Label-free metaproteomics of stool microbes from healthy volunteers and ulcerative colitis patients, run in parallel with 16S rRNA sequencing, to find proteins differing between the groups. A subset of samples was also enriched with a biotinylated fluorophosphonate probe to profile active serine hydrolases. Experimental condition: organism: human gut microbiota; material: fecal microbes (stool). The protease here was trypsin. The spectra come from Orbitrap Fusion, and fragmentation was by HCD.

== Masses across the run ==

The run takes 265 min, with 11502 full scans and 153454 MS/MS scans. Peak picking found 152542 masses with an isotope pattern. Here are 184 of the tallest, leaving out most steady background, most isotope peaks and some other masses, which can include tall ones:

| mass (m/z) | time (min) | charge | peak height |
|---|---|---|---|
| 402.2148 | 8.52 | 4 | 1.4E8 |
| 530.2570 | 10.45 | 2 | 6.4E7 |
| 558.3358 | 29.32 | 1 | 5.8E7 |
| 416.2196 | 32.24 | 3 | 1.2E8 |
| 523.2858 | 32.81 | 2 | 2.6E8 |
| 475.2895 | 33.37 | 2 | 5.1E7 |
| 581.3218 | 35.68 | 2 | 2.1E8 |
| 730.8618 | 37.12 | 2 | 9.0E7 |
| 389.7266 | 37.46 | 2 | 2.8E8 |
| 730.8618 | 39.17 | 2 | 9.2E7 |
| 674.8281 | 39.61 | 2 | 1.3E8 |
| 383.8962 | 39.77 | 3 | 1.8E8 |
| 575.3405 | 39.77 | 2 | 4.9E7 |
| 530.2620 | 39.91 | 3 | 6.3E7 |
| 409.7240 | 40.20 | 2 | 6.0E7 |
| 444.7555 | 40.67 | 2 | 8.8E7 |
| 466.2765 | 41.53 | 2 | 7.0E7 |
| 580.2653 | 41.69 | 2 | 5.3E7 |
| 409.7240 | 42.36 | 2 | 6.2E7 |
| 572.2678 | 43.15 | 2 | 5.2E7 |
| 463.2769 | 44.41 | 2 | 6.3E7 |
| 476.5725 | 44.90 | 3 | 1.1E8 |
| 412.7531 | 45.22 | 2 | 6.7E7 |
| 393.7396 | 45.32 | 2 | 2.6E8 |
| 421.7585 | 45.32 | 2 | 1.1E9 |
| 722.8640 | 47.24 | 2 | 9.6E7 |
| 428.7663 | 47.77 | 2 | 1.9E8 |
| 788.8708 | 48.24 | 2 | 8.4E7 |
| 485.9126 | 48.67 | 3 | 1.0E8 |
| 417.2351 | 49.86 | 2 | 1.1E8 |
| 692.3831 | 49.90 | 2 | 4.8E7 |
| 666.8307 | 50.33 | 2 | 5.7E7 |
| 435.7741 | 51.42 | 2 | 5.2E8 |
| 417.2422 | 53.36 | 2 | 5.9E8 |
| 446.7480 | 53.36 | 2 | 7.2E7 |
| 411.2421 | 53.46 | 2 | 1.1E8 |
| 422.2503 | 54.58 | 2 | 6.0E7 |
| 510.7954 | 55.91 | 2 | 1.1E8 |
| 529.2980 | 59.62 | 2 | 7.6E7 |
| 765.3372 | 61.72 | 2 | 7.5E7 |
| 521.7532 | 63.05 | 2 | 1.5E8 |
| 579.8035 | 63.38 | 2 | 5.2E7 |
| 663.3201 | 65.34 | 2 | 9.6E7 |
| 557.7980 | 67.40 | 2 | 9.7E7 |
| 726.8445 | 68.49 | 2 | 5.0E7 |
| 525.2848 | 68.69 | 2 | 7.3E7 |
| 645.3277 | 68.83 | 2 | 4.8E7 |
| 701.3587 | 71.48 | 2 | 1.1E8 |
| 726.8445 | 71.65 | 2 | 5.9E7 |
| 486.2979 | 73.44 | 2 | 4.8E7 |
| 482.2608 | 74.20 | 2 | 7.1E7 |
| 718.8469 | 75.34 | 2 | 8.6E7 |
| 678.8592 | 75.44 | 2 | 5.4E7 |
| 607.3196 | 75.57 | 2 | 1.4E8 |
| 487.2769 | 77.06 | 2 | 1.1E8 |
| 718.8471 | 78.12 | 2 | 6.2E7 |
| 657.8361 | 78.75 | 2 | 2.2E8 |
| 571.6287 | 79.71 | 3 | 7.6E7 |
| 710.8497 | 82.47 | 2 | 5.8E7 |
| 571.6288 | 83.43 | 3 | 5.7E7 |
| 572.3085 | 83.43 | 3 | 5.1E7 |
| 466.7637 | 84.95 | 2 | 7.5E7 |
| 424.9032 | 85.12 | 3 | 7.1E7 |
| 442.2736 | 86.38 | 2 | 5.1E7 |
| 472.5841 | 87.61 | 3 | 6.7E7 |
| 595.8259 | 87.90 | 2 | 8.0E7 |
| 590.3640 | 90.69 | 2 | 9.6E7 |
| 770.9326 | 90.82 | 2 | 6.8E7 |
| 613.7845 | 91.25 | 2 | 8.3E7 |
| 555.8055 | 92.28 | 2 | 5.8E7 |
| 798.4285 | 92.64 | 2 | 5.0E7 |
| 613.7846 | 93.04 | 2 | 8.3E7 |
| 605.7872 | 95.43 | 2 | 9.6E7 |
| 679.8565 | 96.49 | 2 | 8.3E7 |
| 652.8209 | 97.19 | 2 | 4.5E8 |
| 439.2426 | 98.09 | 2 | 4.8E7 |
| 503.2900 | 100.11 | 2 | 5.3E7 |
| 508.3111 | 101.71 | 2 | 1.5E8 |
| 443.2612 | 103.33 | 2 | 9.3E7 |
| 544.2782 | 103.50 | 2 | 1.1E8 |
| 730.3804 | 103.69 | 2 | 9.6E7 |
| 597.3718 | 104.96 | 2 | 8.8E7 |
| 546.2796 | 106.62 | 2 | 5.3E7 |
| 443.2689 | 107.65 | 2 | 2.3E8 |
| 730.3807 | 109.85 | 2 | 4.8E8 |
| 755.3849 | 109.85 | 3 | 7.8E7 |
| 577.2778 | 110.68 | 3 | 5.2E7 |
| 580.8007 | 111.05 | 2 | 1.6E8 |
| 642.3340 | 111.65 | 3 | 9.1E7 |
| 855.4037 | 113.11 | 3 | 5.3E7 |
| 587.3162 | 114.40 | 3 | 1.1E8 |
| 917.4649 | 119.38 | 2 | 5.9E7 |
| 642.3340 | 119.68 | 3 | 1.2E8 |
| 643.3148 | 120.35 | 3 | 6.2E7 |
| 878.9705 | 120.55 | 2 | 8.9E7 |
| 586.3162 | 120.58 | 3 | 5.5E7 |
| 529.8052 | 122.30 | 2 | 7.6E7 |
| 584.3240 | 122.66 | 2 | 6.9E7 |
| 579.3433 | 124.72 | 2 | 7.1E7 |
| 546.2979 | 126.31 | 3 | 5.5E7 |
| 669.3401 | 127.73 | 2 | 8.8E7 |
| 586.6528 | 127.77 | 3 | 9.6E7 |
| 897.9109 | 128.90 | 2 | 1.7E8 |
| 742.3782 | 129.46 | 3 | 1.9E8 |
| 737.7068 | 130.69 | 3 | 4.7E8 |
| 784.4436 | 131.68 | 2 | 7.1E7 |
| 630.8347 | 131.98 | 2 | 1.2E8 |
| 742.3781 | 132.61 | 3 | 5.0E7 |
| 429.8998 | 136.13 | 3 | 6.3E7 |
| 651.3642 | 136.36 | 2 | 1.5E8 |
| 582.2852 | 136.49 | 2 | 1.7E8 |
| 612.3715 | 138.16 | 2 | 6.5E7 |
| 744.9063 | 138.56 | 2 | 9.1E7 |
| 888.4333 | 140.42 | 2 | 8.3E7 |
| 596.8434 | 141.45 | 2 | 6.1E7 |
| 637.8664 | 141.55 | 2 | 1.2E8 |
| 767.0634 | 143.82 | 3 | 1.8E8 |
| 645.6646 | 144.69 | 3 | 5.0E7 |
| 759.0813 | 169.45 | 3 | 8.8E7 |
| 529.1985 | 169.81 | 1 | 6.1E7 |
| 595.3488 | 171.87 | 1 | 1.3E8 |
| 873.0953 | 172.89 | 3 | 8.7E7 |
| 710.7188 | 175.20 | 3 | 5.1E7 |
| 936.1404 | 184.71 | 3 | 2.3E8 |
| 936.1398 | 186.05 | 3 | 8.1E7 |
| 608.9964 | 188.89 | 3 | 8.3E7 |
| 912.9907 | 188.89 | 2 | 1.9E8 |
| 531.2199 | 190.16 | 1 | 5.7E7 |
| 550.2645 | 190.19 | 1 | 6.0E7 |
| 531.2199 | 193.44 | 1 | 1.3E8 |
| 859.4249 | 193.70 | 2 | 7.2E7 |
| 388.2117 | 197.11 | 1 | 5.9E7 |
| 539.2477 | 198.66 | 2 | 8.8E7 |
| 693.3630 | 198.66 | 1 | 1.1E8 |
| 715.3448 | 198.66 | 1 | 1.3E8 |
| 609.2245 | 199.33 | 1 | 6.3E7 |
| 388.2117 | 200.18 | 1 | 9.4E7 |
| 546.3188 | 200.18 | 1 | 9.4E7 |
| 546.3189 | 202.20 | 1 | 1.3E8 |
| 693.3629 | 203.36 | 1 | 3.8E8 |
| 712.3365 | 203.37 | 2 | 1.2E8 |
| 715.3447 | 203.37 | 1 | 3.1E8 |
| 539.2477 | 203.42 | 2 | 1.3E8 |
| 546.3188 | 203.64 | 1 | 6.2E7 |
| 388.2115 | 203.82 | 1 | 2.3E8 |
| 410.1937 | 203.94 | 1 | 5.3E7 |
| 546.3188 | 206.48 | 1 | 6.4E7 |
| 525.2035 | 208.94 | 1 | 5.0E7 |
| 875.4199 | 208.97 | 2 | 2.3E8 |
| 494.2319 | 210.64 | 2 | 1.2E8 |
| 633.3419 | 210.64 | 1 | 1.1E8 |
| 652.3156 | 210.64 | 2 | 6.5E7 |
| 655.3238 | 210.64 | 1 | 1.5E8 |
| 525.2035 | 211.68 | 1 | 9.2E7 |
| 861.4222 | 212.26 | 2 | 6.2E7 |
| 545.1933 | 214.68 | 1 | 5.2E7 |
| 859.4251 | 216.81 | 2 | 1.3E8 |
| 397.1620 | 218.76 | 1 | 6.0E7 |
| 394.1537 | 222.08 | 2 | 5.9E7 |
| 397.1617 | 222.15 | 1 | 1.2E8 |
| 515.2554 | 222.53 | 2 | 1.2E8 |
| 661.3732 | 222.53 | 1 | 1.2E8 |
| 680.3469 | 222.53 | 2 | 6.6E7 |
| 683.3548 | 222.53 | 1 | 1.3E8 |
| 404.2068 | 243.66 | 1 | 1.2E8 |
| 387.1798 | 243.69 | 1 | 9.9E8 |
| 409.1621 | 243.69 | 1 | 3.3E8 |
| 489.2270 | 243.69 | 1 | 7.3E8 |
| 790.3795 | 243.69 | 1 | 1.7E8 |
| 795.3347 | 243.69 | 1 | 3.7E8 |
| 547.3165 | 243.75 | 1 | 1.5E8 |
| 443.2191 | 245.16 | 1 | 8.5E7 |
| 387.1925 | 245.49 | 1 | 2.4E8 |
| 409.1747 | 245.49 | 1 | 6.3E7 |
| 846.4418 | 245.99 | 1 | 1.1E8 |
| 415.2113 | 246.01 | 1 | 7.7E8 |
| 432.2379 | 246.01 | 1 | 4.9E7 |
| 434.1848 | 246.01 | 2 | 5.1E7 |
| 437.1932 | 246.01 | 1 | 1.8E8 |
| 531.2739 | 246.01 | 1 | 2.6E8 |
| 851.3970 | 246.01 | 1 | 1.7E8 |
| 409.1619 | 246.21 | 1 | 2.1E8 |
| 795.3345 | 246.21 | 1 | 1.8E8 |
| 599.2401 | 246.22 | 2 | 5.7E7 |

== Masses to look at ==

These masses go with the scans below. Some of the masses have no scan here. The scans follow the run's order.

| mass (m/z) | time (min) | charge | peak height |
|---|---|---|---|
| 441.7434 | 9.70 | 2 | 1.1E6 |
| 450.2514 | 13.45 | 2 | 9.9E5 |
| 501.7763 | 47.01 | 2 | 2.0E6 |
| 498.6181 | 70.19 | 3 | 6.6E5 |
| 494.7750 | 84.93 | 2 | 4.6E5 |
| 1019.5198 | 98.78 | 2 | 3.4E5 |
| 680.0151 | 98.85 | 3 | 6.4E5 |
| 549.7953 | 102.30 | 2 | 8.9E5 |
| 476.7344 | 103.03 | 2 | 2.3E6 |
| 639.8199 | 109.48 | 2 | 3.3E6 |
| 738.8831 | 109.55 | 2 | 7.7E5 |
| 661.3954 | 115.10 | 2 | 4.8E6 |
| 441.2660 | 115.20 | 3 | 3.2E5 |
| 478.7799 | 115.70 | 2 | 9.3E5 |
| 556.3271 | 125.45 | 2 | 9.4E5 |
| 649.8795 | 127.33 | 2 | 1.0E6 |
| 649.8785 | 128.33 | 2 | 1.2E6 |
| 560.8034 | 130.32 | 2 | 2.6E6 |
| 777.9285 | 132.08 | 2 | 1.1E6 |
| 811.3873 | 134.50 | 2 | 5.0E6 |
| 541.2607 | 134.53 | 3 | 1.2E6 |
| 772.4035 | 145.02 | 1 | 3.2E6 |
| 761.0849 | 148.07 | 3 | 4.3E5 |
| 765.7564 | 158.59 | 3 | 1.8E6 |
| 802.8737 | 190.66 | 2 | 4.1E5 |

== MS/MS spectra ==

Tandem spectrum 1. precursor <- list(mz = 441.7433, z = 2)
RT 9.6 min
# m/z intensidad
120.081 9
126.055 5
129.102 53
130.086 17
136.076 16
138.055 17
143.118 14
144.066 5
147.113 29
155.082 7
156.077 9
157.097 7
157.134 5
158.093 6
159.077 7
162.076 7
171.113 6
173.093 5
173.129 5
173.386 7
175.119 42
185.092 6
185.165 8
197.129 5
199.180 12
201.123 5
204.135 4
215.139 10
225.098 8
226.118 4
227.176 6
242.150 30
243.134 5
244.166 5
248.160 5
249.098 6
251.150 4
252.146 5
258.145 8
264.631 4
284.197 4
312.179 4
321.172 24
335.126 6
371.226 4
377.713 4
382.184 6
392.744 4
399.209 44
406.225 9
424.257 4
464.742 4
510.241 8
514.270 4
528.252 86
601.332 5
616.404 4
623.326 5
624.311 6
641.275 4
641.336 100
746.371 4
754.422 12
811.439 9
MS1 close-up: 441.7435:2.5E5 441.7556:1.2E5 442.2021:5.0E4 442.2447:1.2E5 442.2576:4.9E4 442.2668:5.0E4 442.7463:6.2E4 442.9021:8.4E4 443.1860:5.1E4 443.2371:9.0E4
Explained peaks:
  175.119 y(1)+
  312.179 y(2)+
  399.209 y(3)+
  528.252 y(4)+
  264.631 y(4)++
  641.336 y(5)+
  321.172 y(5)++
  754.422 y(6)+
  377.713 y(6)++
  811.439 y(7)+
  406.225 y(7)++
  242.150 b(3)+
  158.093 y(1)-NH3+
  382.184 y(3)-NH3+
  510.241 y(4)-H2O+
  623.326 y(5)-H2O+
  624.311 y(5)-NH3+
  143.118 internal GI-CO
  171.113 internal GI
  199.180 internal IL-CO
  215.139 internal LE-CO
  225.098 internal SH
  227.176 internal IL
  243.134 internal LE
  284.197 internal GIL
Rank 1: AGILESHR - near certain, 98%

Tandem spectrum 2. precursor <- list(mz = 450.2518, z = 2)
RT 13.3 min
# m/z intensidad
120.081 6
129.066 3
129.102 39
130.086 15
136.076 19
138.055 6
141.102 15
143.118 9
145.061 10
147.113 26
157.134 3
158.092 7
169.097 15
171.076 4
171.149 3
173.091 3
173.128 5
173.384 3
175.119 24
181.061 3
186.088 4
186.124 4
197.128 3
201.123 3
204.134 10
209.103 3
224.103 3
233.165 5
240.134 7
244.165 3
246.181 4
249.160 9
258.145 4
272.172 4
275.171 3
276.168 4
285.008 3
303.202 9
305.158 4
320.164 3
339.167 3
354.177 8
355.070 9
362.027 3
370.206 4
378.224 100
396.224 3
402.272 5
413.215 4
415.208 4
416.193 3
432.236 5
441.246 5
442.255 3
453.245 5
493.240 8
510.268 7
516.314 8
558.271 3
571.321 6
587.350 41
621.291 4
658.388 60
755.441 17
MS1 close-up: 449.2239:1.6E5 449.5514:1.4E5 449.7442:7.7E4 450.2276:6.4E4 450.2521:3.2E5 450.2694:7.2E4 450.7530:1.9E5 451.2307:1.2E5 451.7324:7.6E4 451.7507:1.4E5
Explained peaks:
  147.113 y(1)+
  246.181 y(2)+
  303.202 y(3)+
  402.272 y(4)+
  516.314 y(5)+
  587.350 y(6)+
  658.388 y(7)+
  755.441 y(8)+
  378.224 y(8)++
  145.061 b(2)+
  129.102 y(1)-H2O+
  130.086 y(1)-NH3+
  224.103 b(3)-H2O+
  441.246 precursor-H2O++
  141.102 internal PA-CO
  158.092 internal AN-CO
  169.097 internal PA
  186.088 internal AN
  240.134 internal PAA
  354.177 internal PAAN
  370.206 internal NVGV
  453.245 internal PAANV
  510.268 internal PAANVG
Rank 1: GSPAANVGVK - near certain, 99%

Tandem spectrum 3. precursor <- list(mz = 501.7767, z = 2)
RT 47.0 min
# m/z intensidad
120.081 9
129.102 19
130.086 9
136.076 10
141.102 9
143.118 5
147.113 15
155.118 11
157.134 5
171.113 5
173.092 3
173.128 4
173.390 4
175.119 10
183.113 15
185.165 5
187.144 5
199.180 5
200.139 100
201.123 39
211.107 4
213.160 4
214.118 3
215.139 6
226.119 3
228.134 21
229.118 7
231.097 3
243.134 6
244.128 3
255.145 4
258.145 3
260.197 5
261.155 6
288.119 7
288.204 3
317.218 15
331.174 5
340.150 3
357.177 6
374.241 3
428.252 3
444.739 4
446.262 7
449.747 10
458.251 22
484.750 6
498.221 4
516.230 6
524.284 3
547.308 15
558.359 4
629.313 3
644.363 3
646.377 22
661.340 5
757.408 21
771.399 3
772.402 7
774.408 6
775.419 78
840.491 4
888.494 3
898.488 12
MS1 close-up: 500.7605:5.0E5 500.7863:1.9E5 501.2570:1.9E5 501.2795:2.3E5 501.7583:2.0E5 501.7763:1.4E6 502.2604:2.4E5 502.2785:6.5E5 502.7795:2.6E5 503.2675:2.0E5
Explained peaks:
  147.113 y(1)+
  260.197 y(2)+
  317.218 y(3)+
  446.262 y(4)+
  547.308 y(5)+
  646.377 y(6)+
  775.419 y(7)+
  228.134 b(2)+
  357.177 b(3)+
  129.102 y(1)-H2O+
  130.086 y(1)-NH3+
  428.252 y(4)-H2O+
  757.408 y(7)-H2O+
  211.107 b(2)-NH3+
  340.150 b(3)-NH3+
  200.139 a(2)+
  143.118 internal GI-CO
  171.113 internal GI
  173.128 internal VT-CO
  183.113 internal VT-H2O
  201.123 internal VT
  215.139 internal IE-CO
  229.118 internal EV
  231.097 internal TE
  243.134 internal IE
  288.119 internal TEG
Rank 1: NIEVTEGIK - near certain, 99%

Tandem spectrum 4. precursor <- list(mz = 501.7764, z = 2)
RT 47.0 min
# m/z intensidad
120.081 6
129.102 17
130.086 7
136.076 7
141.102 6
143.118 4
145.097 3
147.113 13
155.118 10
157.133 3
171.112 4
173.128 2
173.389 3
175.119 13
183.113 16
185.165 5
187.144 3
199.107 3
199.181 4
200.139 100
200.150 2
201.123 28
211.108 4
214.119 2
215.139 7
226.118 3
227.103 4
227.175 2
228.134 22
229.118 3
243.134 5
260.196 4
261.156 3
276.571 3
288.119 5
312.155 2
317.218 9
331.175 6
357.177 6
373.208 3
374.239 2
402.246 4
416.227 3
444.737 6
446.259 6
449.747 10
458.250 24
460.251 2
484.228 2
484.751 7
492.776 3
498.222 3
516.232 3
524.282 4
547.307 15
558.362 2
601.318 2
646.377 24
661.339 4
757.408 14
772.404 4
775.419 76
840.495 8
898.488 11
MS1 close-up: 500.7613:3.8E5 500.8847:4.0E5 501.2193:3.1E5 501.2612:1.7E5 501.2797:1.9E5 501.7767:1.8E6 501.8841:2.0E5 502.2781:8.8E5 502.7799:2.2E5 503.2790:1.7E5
The same precursor as scan 3 and at about the same time. The peaks in common include scan 3's b(3)+, y(1)+, y(2)+, y(3)+, y(4)+, y(5)+, y(6)+ and y(7)+.
Explained peaks:
  147.113 y(1)+
  260.196 y(2)+
  317.218 y(3)+
  446.259 y(4)+
  547.307 y(5)+
  646.377 y(6)+
  775.419 y(7)+
  228.134 b(2)+
  357.177 b(3)+
  129.102 y(1)-H2O+
  130.086 y(1)-NH3+
  757.408 y(7)-H2O+
  211.108 b(2)-NH3+
  200.139 a(2)+
  492.776 precursor-H2O++
  143.118 internal GI-CO
  171.112 internal GI
  173.128 internal VT-CO
  183.113 internal VT-H2O
  201.123 internal VT
  215.139 internal IE-CO
  229.118 internal EV
  243.134 internal IE
  288.119 internal TEG
Rank 1: NIEVTEGIK - near certain, 99%

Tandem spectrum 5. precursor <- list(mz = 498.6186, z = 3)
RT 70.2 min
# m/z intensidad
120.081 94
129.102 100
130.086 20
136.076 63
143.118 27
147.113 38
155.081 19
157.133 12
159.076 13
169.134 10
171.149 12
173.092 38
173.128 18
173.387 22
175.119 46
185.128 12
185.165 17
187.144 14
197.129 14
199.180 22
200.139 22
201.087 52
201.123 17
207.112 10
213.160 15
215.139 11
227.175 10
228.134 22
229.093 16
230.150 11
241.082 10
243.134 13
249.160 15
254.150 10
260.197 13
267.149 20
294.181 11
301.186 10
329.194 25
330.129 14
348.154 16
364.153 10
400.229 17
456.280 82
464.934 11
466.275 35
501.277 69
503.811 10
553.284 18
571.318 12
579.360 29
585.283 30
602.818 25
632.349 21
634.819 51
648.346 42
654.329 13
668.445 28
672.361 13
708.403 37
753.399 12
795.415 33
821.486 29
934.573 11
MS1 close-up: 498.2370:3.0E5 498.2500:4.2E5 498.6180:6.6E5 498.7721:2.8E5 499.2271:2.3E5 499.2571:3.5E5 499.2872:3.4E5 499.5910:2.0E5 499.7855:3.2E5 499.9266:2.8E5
Explained peaks:
  175.119 y(1)+
  466.275 y(3)+
  579.360 y(4)+
  708.403 y(5)+
  821.486 y(6)+
  934.573 y(7)+
  632.349 y(10)++
  230.150 b(2)+
  672.361 b(6)+
  136.076 immonium Y
Rank 1: TKEEALLEIYKR picked at isotope +1 - near certain, 99%

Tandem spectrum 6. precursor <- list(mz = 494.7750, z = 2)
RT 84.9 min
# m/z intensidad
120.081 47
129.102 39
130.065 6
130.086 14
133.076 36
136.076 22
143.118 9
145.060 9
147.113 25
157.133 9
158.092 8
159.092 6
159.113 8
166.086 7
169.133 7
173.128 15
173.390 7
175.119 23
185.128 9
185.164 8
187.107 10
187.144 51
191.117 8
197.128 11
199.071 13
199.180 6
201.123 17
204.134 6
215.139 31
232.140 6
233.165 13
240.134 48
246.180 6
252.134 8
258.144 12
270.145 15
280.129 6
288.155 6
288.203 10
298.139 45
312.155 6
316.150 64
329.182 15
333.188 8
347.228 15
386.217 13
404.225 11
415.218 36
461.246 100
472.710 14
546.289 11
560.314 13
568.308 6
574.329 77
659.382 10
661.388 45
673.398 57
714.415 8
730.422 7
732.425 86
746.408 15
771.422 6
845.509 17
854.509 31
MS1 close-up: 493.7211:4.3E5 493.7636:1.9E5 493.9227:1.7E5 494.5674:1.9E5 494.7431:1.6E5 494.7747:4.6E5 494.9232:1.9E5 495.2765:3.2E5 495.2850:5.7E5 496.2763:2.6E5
Explained peaks:
  175.119 y(1)+
  232.140 y(2)+
  333.188 y(3)+
  404.225 y(4)+
  461.246 y(5)+
  574.329 y(6)+
  673.398 y(7)+
  316.150 b(3)+
  415.218 b(4)+
  158.092 y(1)-NH3+
  386.217 y(4)-H2O+
  199.071 b(2)-H2O+
  298.139 b(3)-H2O+
  288.155 a(3)+
Rank 1: (+42.01)-SSVVLGATGR - near certain, 99%

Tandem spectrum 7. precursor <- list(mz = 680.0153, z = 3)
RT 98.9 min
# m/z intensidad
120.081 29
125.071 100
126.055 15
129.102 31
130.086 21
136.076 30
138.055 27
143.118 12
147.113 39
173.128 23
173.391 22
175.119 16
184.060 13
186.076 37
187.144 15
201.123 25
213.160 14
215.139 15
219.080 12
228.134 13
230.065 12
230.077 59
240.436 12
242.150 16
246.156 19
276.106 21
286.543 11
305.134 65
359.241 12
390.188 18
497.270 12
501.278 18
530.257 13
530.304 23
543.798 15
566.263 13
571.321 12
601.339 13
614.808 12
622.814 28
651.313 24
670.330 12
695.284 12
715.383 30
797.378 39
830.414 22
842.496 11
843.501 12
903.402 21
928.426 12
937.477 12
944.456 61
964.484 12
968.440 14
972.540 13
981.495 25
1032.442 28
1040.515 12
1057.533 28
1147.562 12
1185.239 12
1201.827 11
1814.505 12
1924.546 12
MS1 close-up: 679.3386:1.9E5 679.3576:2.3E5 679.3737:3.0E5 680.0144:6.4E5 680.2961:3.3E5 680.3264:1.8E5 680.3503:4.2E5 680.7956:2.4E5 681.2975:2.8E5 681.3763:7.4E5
Explained peaks:
  175.119 y(1)+
  246.156 y(2)+
  359.241 y(3)+
  530.304 y(5)+
  601.339 y(6)+
  715.383 y(7)+
  830.414 y(8)+
  944.456 y(9)+
  1057.533 y(10)+
  242.150 b(3)+
  797.378 b(8)+
  981.495 b(10)+
  1040.515 y(10)-NH3+
  651.313 b(7)-H2O+
  143.118 a(2)+
  497.270 internal PSQLA
Rank 1: IGANEPSQLAINDNANGLAR - near certain, 99%

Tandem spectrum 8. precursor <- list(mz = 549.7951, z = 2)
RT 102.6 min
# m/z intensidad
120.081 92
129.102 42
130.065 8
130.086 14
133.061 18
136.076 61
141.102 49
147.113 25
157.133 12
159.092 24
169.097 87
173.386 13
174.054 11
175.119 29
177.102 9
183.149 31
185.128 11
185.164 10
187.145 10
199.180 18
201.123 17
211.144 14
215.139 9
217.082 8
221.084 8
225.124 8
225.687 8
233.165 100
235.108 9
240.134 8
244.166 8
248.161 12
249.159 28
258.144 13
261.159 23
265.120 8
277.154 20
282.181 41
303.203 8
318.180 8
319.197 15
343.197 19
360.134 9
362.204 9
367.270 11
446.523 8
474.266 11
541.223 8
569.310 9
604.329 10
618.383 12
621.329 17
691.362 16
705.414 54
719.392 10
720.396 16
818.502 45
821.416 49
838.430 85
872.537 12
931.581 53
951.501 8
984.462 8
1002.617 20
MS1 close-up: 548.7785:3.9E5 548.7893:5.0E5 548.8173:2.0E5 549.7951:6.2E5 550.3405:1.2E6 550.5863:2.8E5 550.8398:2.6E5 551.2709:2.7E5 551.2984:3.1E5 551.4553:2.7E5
Explained peaks:
  147.113 y(1)+
  362.204 y(3)+
  604.329 y(5)+
  691.362 y(6)+
  838.430 y(7)+
  261.159 b(2)+
  129.102 y(1)-H2O+
  130.086 y(1)-NH3+
  258.144 y(2)-NH3+
  233.165 a(2)+
  120.081 immonium F
Rank 1: FIFSEISQK - very likely, 95%

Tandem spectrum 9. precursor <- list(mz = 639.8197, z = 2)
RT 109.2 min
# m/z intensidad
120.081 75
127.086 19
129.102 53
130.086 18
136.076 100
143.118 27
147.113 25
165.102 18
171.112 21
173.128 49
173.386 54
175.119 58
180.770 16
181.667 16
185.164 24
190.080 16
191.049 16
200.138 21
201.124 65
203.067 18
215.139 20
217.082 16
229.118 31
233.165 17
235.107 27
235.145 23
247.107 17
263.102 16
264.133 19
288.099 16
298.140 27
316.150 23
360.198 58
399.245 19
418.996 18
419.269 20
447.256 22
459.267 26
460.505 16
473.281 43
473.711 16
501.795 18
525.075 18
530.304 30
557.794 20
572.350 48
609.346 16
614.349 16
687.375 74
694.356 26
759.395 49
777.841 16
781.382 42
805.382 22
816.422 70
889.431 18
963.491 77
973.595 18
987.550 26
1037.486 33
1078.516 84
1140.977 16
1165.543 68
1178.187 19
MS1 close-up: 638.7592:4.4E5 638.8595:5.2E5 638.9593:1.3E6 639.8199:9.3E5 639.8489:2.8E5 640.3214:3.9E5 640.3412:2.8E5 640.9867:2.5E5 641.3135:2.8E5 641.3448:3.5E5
Explained peaks:
  175.119 y(1)+
  360.198 y(3)+
  473.281 y(4)+
  572.350 y(5)+
  687.375 y(6)+
  816.422 y(7)+
  963.491 y(8)+
  1078.516 y(9)+
  1165.543 y(10)+
  201.124 b(2)+
  316.150 b(3)+
  298.140 b(3)-H2O+
  173.128 a(2)+
  143.118 internal IG-CO
  171.112 internal IG
  203.067 internal SD
  235.107 internal DF-CO
  263.102 internal DF
  120.081 immonium F
Rank 1: ISDFEDVIGQR - near certain, 99%

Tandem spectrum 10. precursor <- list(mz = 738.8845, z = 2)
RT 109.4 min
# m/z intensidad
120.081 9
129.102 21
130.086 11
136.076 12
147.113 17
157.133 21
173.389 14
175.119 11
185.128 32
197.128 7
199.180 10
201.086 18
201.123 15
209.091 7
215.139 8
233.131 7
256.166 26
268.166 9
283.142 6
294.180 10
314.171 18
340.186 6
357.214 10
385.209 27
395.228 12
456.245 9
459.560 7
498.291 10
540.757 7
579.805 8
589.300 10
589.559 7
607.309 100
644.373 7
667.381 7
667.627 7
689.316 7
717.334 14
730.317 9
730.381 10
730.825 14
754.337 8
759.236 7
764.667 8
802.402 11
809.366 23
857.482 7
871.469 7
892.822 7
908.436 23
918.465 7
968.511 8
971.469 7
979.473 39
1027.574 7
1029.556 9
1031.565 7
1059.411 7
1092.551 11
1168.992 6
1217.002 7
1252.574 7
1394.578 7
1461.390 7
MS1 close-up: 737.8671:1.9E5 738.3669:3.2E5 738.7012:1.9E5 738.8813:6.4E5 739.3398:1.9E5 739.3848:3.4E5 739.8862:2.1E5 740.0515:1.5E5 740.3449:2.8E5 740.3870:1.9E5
Explained peaks:
  147.113 y(1)+
  294.180 y(2)+
  395.228 y(3)+
  607.309 y(5)+
  809.366 y(7)+
  908.436 y(8)+
  979.473 y(9)+
  1092.551 y(10)+
  185.128 b(2)+
  256.166 b(3)+
  385.209 b(4)+
  498.291 b(5)+
  129.102 y(1)-H2O+
  130.086 y(1)-NH3+
  589.300 y(5)-H2O+
  157.133 a(2)+
  357.214 a(4)+
  201.086 internal AE
  314.171 internal LAE
  120.081 immonium F
Rank 1: ALAEIAVSDPDTFK - near certain, 99%

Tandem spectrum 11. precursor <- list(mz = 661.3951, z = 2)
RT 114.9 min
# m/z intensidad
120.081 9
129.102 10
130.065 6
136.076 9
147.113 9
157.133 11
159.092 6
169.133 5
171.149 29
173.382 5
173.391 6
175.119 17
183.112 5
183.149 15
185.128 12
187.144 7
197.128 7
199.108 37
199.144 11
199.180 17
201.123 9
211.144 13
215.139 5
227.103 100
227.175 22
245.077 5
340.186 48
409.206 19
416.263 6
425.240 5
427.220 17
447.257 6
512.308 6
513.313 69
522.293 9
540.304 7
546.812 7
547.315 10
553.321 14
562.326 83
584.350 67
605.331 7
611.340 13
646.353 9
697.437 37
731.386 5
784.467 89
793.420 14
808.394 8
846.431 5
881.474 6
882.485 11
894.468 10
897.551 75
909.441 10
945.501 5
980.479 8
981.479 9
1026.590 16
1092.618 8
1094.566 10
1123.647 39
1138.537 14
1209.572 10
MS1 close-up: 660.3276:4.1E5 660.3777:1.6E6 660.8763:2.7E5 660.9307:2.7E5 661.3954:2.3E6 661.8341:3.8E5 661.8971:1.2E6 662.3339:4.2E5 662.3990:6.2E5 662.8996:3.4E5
Explained peaks:
  175.119 y(1)+
  416.263 y(4)+
  513.313 y(5)+
  584.350 y(6)+
  697.437 y(7)+
  784.467 y(8)+
  897.551 y(9)+
  1026.590 y(10)+
  1123.647 y(11)+
  562.326 y(11)++
  199.144 b(2)+
  425.240 b(4)+
  553.321 y(11)-H2O++
  171.149 a(2)+
  157.133 internal LA-CO
  169.133 internal VP-CO
  183.112 internal LS-H2O
  185.128 internal LA
  197.128 internal VP
  199.108 internal PE-CO
  201.123 internal LS
  227.103 internal PE
  340.186 internal PEL
  427.220 internal PELS
  540.304 internal PELSL
  611.340 internal PELSLA
Rank 1: VVPELSLAPVAAR - near certain, 99%

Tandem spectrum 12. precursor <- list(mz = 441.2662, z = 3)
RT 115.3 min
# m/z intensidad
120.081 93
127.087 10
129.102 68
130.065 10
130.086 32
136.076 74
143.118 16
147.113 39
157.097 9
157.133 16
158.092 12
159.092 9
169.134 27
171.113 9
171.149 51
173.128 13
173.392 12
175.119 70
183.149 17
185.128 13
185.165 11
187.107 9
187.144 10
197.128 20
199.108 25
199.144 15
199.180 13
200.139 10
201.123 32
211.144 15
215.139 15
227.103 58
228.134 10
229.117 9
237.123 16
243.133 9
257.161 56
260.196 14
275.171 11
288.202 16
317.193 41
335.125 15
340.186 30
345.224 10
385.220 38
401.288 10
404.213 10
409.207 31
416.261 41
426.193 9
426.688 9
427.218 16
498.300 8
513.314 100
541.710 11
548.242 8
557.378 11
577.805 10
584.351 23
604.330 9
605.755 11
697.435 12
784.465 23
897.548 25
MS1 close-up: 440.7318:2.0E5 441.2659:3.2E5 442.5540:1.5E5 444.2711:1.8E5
The same neutral mass as scan 11, in a different charge state and at about the same time. The peaks in common include that scan's b(2)+, y(1)+, y(4)+, y(5)+, y(6)+, y(7)+, y(8)+ and y(9)+.
Explained peaks:
  175.119 y(1)+
  317.193 y(3)+
  416.261 y(4)+
  513.314 y(5)+
  257.161 y(5)++
  584.351 y(6)+
  697.435 y(7)+
  784.465 y(8)+
  897.548 y(9)+
  199.144 b(2)+
  158.092 y(1)-NH3+
  171.149 a(2)+
  340.186 internal PEL
  427.218 internal PELS
Rank 1: VVPELSLAPVAAR - near certain, 99%

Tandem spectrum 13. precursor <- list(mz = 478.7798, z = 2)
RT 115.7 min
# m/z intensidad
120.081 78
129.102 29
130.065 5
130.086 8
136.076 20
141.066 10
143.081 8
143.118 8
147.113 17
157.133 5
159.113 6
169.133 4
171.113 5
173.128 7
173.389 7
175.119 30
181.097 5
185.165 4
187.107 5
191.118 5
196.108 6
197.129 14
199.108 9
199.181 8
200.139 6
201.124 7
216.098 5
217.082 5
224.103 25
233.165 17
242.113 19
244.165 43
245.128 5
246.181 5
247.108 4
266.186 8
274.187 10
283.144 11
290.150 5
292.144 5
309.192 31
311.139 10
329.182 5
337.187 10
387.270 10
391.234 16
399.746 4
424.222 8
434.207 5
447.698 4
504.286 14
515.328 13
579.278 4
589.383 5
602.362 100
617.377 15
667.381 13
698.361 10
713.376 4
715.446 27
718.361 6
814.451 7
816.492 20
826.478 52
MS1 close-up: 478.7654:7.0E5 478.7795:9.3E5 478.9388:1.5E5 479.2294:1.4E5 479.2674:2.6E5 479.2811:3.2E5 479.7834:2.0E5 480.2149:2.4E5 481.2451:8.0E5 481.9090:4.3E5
Explained peaks:
  175.119 y(1)+
  274.187 y(2)+
  387.270 y(3)+
  515.328 y(4)+
  602.362 y(5)+
  715.446 y(6)+
  816.492 y(7)+
  141.066 b(1)+
  242.113 b(2)+
  399.746 y(7)-H2O++
  224.103 b(2)-H2O+
  337.187 b(3)-H2O+
  424.222 b(4)-H2O+
  329.182 internal ISQ
Rank 1: (+43.01)-PTISQLVR - likely, 80% or other - long shot, 20%

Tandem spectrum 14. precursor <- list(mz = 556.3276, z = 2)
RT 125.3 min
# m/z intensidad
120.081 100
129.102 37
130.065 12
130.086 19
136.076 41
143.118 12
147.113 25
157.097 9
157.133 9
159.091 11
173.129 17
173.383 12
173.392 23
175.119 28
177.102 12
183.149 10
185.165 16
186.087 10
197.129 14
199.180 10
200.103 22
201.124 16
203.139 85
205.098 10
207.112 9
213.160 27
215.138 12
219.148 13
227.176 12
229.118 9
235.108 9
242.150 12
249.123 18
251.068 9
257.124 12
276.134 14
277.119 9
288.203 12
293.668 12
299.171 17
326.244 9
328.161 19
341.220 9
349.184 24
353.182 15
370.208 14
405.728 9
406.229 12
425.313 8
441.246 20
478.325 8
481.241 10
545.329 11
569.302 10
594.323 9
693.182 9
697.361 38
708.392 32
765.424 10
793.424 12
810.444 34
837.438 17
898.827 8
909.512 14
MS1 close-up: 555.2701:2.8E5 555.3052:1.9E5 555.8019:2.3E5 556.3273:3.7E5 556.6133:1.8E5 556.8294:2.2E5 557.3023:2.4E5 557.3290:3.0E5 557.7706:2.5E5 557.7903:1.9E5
Explained peaks:
  203.139 y(2)+
  200.103 b(2)+
  328.161 b(3)+
  441.246 b(4)+
  569.302 b(5)+
  697.361 b(6)+
  810.444 b(7)+
  909.512 b(8)+
  793.424 b(7)-NH3+
  326.244 internal LVL
  341.220 internal QLV
  370.208 internal QQL
Rank 1: AQQLQQLVLA - near certain, 99%

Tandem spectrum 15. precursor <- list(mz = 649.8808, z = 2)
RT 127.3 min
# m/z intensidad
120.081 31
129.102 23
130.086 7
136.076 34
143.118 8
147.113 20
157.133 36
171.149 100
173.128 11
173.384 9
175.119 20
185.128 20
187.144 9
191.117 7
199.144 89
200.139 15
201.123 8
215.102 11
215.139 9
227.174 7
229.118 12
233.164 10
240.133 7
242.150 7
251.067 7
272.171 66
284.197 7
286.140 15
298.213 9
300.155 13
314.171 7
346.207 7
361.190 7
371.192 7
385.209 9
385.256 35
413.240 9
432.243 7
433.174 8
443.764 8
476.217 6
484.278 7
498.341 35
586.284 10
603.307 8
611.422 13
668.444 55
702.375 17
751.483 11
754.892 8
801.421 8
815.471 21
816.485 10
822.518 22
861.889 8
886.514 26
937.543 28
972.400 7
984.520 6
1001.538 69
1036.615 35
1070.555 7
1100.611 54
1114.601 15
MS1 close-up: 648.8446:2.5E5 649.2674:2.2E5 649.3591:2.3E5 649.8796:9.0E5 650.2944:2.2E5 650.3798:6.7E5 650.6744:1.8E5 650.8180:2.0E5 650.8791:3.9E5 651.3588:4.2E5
Explained peaks:
  175.119 y(1)+
  272.171 y(2)+
  385.256 y(3)+
  498.341 y(4)+
  611.422 y(5)+
  668.444 y(6)+
  815.471 y(7)+
  886.514 y(8)+
  443.764 y(8)++
  1001.538 y(9)+
  1100.611 y(10)+
  199.144 b(2)+
  298.213 b(3)+
  413.240 b(4)+
  484.278 b(5)+
  801.421 b(8)+
  751.483 y(7)-CH4SO+
  822.518 y(8)-CH4SO+
  937.543 y(9)-CH4SO+
  984.520 y(9)-NH3+
  1036.615 y(10)-CH4SO+
  171.149 a(2)+
  215.102 internal VD
  227.174 internal LL
  284.197 internal GLL
  286.140 internal VDA
  314.171 internal VVD
  385.209 internal VVDA
  433.174 internal VDAM(+15.99)
Rank 1: VVVDAM(+15.99)GLLLPR - near certain, 99%

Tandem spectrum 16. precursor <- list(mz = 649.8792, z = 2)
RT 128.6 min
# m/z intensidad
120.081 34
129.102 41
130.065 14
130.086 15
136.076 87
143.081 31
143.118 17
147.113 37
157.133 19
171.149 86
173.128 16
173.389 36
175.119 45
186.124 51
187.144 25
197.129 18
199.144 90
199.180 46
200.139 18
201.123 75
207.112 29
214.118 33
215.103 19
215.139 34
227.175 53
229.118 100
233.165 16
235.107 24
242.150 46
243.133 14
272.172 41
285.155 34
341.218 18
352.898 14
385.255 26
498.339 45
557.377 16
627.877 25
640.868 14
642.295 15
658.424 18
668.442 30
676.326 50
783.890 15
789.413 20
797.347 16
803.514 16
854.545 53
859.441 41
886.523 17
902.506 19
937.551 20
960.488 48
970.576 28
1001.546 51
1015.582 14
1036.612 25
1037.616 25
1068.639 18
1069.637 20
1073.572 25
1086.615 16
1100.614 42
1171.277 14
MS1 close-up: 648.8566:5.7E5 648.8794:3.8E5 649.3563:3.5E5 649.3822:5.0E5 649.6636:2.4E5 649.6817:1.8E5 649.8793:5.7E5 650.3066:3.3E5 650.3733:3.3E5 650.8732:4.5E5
Same precursor as scan 15. The peaks in common include scan 15's y(1)+, y(2)+, y(3)+, y(4)+, y(6)+, y(8)+, y(9)+ and y(10)+.
Explained peaks:
  175.119 y(1)+
  272.172 y(2)+
  385.255 y(3)+
  498.339 y(4)+
  668.442 y(6)+
  886.523 y(8)+
  1001.546 y(9)+
  1100.614 y(10)+
  199.144 b(2)+
  937.551 y(9)-CH4SO+
  1036.612 y(10)-CH4SO+
  171.149 a(2)+
  640.868 precursor-H2O++
  1037.616 y(10)-CH4SO+ isotope
Rank 1: VVVDAM(+15.99)GLLLPR - near certain, 99%

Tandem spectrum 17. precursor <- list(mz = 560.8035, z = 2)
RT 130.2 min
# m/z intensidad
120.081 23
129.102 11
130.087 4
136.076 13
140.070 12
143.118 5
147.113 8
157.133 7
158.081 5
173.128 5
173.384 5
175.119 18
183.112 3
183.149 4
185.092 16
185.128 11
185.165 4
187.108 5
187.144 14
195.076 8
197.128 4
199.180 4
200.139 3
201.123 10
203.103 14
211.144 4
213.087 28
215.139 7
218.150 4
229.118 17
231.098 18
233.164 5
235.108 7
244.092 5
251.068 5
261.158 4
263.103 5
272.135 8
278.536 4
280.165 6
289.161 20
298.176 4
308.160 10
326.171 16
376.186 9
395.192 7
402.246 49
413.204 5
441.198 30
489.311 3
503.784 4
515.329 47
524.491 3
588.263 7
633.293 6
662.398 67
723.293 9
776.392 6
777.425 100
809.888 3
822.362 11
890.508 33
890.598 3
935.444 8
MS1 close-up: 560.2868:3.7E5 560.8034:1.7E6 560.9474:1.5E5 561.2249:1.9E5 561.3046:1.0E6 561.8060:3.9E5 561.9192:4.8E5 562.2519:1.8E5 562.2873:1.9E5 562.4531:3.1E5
Explained peaks:
  175.119 y(1)+
  289.161 y(2)+
  402.246 y(3)+
  515.329 y(4)+
  662.398 y(5)+
  777.425 y(6)+
  890.508 y(7)+
  231.098 b(2)+
  272.135 y(2)-NH3+
  213.087 b(2)-H2O+
  326.171 b(3)-H2O+
  441.198 b(4)-H2O+
  588.263 b(5)-H2O+
  203.103 a(2)+
  187.144 internal TI-CO
  197.128 internal TI-H2O
  201.123 internal ID-CO
  215.139 internal TI
  229.118 internal ID
  233.164 internal FL-CO
  235.108 internal DF-CO
  261.158 internal FL
  263.103 internal DF
  376.186 internal IDF
  120.081 immonium F
Rank 1: ETIDFLLNR - near certain, 99%

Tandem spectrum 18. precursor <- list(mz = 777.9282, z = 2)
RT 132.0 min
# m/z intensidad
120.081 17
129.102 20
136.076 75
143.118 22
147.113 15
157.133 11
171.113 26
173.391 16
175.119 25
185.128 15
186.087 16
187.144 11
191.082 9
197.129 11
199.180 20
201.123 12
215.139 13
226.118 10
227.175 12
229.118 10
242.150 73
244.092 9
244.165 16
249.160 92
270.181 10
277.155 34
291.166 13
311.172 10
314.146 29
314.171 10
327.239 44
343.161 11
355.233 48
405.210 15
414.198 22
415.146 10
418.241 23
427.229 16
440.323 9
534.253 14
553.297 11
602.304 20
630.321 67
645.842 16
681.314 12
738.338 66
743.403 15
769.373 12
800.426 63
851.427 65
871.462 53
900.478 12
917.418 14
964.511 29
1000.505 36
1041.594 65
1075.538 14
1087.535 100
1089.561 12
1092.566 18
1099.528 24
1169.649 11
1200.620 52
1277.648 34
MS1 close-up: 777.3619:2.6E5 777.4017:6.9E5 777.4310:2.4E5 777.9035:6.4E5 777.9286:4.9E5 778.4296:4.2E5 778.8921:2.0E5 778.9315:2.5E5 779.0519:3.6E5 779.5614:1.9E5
Explained peaks:
  175.119 y(1)+
  418.241 y(4)+
  630.321 y(6)+
  743.403 y(7)+
  800.426 y(8)+
  871.462 y(9)+
  1000.505 y(10)+
  1087.535 y(11)+
  1200.620 y(12)+
  185.128 b(2)+
  242.150 b(3)+
  355.233 b(4)+
  427.229 y(9)-H2O++
  157.133 a(2)+
  327.239 a(4)+
Rank 1: IAGLLSEAGLPDAATR - near certain, 99%

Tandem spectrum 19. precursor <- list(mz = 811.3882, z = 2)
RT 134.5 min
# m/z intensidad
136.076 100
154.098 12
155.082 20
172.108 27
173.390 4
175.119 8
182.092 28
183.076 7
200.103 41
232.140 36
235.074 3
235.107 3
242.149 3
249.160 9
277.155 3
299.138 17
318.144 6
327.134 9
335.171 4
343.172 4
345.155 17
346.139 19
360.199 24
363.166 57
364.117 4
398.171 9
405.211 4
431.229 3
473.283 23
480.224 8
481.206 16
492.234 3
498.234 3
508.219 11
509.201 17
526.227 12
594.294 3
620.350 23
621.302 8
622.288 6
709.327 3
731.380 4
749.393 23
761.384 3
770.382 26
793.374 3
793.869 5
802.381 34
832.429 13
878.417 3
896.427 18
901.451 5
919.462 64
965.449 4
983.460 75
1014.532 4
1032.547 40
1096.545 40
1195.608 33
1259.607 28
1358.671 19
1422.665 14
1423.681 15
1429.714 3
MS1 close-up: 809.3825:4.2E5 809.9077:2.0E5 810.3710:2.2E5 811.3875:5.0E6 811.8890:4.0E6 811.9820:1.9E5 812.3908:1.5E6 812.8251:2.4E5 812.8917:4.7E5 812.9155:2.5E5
Explained peaks:
  175.119 y(1)+
  232.140 y(2)+
  360.199 y(3)+
  473.283 y(4)+
  620.350 y(5)+
  749.393 y(6)+
  896.427 y(7)+
  983.460 y(8)+
  492.234 y(8)++
  1096.545 y(9)+
  1259.607 y(10)+
  1422.665 y(11)+
  200.103 b(2)+
  363.166 b(3)+
  526.227 b(4)+
  343.172 y(3)-NH3+
  731.380 y(6)-H2O+
  832.429 y(7)-CH4SO+
  878.417 y(7)-H2O+
  919.462 y(8)-CH4SO+
  965.449 y(8)-H2O+
  1032.547 y(9)-CH4SO+
  1195.608 y(10)-CH4SO+
  1358.671 y(11)-CH4SO+
  1429.714 y(12)-CH4SO+
  182.092 b(2)-H2O+
  183.076 b(2)-NH3+
  345.155 b(3)-H2O+
  346.139 b(3)-NH3+
  508.219 b(4)-H2O+
  509.201 b(4)-NH3+
  621.302 b(5)-H2O+
  622.288 b(5)-NH3+
  172.108 a(2)+
  335.171 a(3)+
  498.234 a(4)+
  802.381 precursor-H2O++
  235.074 internal SM(+15.99)
  235.107 internal AY
  242.149 internal LQ
  249.160 internal YL-CO
  277.155 internal YL
  299.138 internal YY-CO
  327.134 internal YY
  364.117 internal SM(+15.99)E
  398.171 internal AYY
  136.076 immonium Y
Rank 1: QAYYLSM(+15.99)EFLQGR - near certain, 99%

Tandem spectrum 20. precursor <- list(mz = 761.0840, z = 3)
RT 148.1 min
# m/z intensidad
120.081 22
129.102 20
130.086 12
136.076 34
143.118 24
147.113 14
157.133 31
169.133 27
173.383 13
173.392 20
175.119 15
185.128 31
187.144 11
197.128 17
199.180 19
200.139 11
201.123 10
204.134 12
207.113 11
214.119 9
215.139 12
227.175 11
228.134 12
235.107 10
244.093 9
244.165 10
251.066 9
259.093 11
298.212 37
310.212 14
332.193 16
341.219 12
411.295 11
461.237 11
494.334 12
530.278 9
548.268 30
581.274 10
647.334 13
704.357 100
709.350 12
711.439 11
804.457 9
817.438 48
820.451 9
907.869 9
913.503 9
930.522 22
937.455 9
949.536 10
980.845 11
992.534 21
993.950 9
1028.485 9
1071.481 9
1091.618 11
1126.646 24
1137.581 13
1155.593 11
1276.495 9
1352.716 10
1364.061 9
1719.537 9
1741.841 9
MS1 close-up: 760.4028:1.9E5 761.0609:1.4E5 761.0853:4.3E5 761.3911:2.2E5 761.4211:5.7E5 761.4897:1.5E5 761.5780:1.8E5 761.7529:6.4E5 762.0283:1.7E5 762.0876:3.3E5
Explained peaks:
  147.113 y(1)+
  204.134 y(2)+
  332.193 y(4)+
  461.237 y(5)+
  548.268 y(6)+
  647.334 y(7)+
  704.357 y(8)+
  817.438 y(9)+
  930.522 y(10)+
  1126.646 y(12)+
  185.128 b(2)+
  298.212 b(3)+
  411.295 b(4)+
  711.439 b(7)+
  1155.593 b(11)+
  129.102 y(1)-H2O+
  130.086 y(1)-NH3+
  913.503 y(10)-NH3+
  494.334 b(5)-H2O+
  1137.581 b(11)-H2O+
  157.133 a(2)+
  169.133 internal PV-CO
  187.144 internal LT-CO
  197.128 internal PV
  199.180 internal IL-CO
  215.139 internal LT
  227.175 internal IL
  244.093 internal EN
  310.212 internal PVI
Rank 1: AILLTAQENNSPVILGVSEGAGK - near certain, 99%

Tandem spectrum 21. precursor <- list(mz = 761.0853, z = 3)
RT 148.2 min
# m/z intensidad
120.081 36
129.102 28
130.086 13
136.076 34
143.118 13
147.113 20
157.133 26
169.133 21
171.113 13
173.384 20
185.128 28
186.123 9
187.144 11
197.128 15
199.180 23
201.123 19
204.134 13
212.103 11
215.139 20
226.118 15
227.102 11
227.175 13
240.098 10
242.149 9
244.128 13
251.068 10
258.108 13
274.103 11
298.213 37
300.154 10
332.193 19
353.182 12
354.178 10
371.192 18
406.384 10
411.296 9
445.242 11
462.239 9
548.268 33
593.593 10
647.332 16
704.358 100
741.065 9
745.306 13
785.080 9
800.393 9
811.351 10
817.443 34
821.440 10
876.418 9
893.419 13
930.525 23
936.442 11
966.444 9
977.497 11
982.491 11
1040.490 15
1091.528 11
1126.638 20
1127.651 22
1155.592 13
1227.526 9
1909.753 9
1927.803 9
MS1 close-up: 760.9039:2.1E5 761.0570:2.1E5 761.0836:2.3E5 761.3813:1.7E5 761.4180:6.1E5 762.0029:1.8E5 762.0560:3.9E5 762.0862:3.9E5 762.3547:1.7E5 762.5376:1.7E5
The same precursor as scan 20 and at about the same time. Recurring here: that scan's y(2)+, y(4)+, y(6)+, y(7)+, y(8)+, y(9)+, y(10)+ and y(12)+.
Explained peaks:
  147.113 y(1)+
  204.134 y(2)+
  332.193 y(4)+
  548.268 y(6)+
  647.332 y(7)+
  704.358 y(8)+
  817.443 y(9)+
  930.525 y(10)+
  1126.638 y(12)+
  185.128 b(2)+
  298.213 b(3)+
  411.296 b(4)+
  1155.592 b(11)+
  129.102 y(1)-H2O+
  130.086 y(1)-NH3+
  186.123 y(2)-H2O+
  157.133 a(2)+
  226.118 internal GVS-H2O
  240.098 internal EGA-H2O
  244.128 internal GVS
  258.108 internal EGA
  274.103 internal SEG
  1127.651 y(12)+ isotope
Rank 1: AILLTAQENNSPVILGVSEGAGK - near certain, 99%

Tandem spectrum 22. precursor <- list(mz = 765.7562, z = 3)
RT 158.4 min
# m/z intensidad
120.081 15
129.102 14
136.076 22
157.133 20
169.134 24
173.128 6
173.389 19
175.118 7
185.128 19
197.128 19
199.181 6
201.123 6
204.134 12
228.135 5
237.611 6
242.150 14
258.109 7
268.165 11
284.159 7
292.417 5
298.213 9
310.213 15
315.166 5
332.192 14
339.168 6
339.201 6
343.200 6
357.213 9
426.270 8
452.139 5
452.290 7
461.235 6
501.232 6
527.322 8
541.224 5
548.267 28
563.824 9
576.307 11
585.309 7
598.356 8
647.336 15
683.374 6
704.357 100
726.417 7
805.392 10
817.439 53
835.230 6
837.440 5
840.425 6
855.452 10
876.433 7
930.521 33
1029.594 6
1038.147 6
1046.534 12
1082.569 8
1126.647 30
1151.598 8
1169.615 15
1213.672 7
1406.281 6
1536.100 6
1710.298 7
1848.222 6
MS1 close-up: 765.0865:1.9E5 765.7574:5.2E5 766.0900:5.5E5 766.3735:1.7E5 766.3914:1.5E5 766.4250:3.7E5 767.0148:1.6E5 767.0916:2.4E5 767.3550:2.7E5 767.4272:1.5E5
Against scan 21, the neutral mass is about 14.01 Da heavier. Shared peaks include scan 21's y(2)+, y(4)+, y(6)+, y(7)+, y(8)+, y(9)+, y(10)+ and y(12)+. Moved by the same mass: scan 21's b(11)+ to 1169.615.
Explained peaks:
  204.134 y(2)+
  332.192 y(4)+
  461.235 y(5)+
  548.267 y(6)+
  647.336 y(7)+
  704.357 y(8)+
  817.439 y(9)+
  930.521 y(10)+
  1029.594 y(11)+
  1126.647 y(12)+
  563.824 y(12)++
  1213.672 y(13)+
  185.128 b(2)+
  298.213 b(3)+
  1169.615 b(11)+
  129.102 y(1)-H2O+
  315.166 y(4)-NH3+
  1151.598 b(11)-H2O+
  157.133 a(2)+
  169.134 internal PV-CO
  197.128 internal PV
  258.109 internal E(+14.02)N
  284.159 internal SPV
  310.213 internal PVI
  357.213 internal LGVS
Rank 1: AILLTAQE(+14.02)NNSPVILGVSEGAGK - likely, 80% or other - long shot, 20%

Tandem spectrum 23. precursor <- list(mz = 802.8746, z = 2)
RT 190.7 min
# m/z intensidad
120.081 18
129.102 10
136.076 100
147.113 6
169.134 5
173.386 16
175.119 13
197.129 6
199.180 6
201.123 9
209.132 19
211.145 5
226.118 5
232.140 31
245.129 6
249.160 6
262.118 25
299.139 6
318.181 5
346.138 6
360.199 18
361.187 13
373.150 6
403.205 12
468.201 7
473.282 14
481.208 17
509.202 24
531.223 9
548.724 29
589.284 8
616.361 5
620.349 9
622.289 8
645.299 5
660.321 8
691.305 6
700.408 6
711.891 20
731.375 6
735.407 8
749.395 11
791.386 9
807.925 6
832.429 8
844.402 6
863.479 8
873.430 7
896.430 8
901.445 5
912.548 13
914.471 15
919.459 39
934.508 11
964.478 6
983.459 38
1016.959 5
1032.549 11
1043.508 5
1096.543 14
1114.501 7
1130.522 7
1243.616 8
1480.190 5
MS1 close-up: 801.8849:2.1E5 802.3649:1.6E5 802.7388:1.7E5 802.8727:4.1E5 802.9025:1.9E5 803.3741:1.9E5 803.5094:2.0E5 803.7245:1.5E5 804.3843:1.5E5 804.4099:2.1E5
Relative to scan 19, this peptide measures about 17.03 Da lighter. Recurring here: that scan's y(2)+, y(3)+, y(4)+, y(5)+, y(6)+, y(7)+, y(8)+ and y(9)+. Moved by the same mass: scan 19's b(3)+ to 346.138, b(4)+ to 509.202.
Explained peaks:
  175.119 y(1)+
  232.140 y(2)+
  360.199 y(3)+
  473.282 y(4)+
  620.349 y(5)+
  749.395 y(6)+
  896.430 y(7)+
  983.459 y(8)+
  1096.543 y(9)+
  346.138 b(3)+
  509.202 b(4)+
  622.289 b(5)+
  731.375 y(6)-H2O+
  832.429 y(7)-CH4SO+
  919.459 y(8)-CH4SO+
  1032.549 y(9)-CH4SO+
  691.305 b(6)-H2O+
  481.208 a(4)+
  201.123 internal LS
  120.081 immonium F
  136.076 immonium Y
Rank 1: (-17.03)-QAYYLSM(+15.99)EFLQGR - near certain, 99%

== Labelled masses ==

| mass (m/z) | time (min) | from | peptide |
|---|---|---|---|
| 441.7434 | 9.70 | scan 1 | AGILESHR |
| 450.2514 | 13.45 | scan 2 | GSPAANVGVK |
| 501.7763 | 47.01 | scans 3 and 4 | NIEVTEGIK |
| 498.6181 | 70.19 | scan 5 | TKEEALLEIYKR picked at isotope +1 |
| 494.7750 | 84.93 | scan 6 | (+42.01)-SSVVLGATGR |
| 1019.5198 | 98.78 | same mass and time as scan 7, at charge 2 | IGANEPSQLAINDNANGLAR |
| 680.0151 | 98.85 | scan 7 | IGANEPSQLAINDNANGLAR |
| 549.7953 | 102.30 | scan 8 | FIFSEISQK |
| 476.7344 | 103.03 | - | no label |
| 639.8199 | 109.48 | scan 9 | ISDFEDVIGQR |
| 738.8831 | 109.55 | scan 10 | ALAEIAVSDPDTFK |
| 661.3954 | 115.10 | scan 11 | VVPELSLAPVAAR |
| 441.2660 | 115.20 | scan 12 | VVPELSLAPVAAR |
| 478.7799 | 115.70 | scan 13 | (+43.01)-PTISQLVR (uncertain) |
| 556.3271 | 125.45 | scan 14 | AQQLQQLVLA |
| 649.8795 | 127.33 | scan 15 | VVVDAM(+15.99)GLLLPR |
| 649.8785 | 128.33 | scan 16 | VVVDAM(+15.99)GLLLPR |
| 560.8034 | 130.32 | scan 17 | ETIDFLLNR |
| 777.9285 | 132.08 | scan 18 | IAGLLSEAGLPDAATR |
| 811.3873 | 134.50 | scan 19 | QAYYLSM(+15.99)EFLQGR |
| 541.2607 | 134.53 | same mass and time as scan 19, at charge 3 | QAYYLSM(+15.99)EFLQGR |
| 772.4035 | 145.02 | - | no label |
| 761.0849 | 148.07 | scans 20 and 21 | AILLTAQENNSPVILGVSEGAGK |
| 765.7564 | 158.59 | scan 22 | AILLTAQE(+14.02)NNSPVILGVSEGAGK (uncertain) |
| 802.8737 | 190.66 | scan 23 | (-17.03)-QAYYLSM(+15.99)EFLQGR |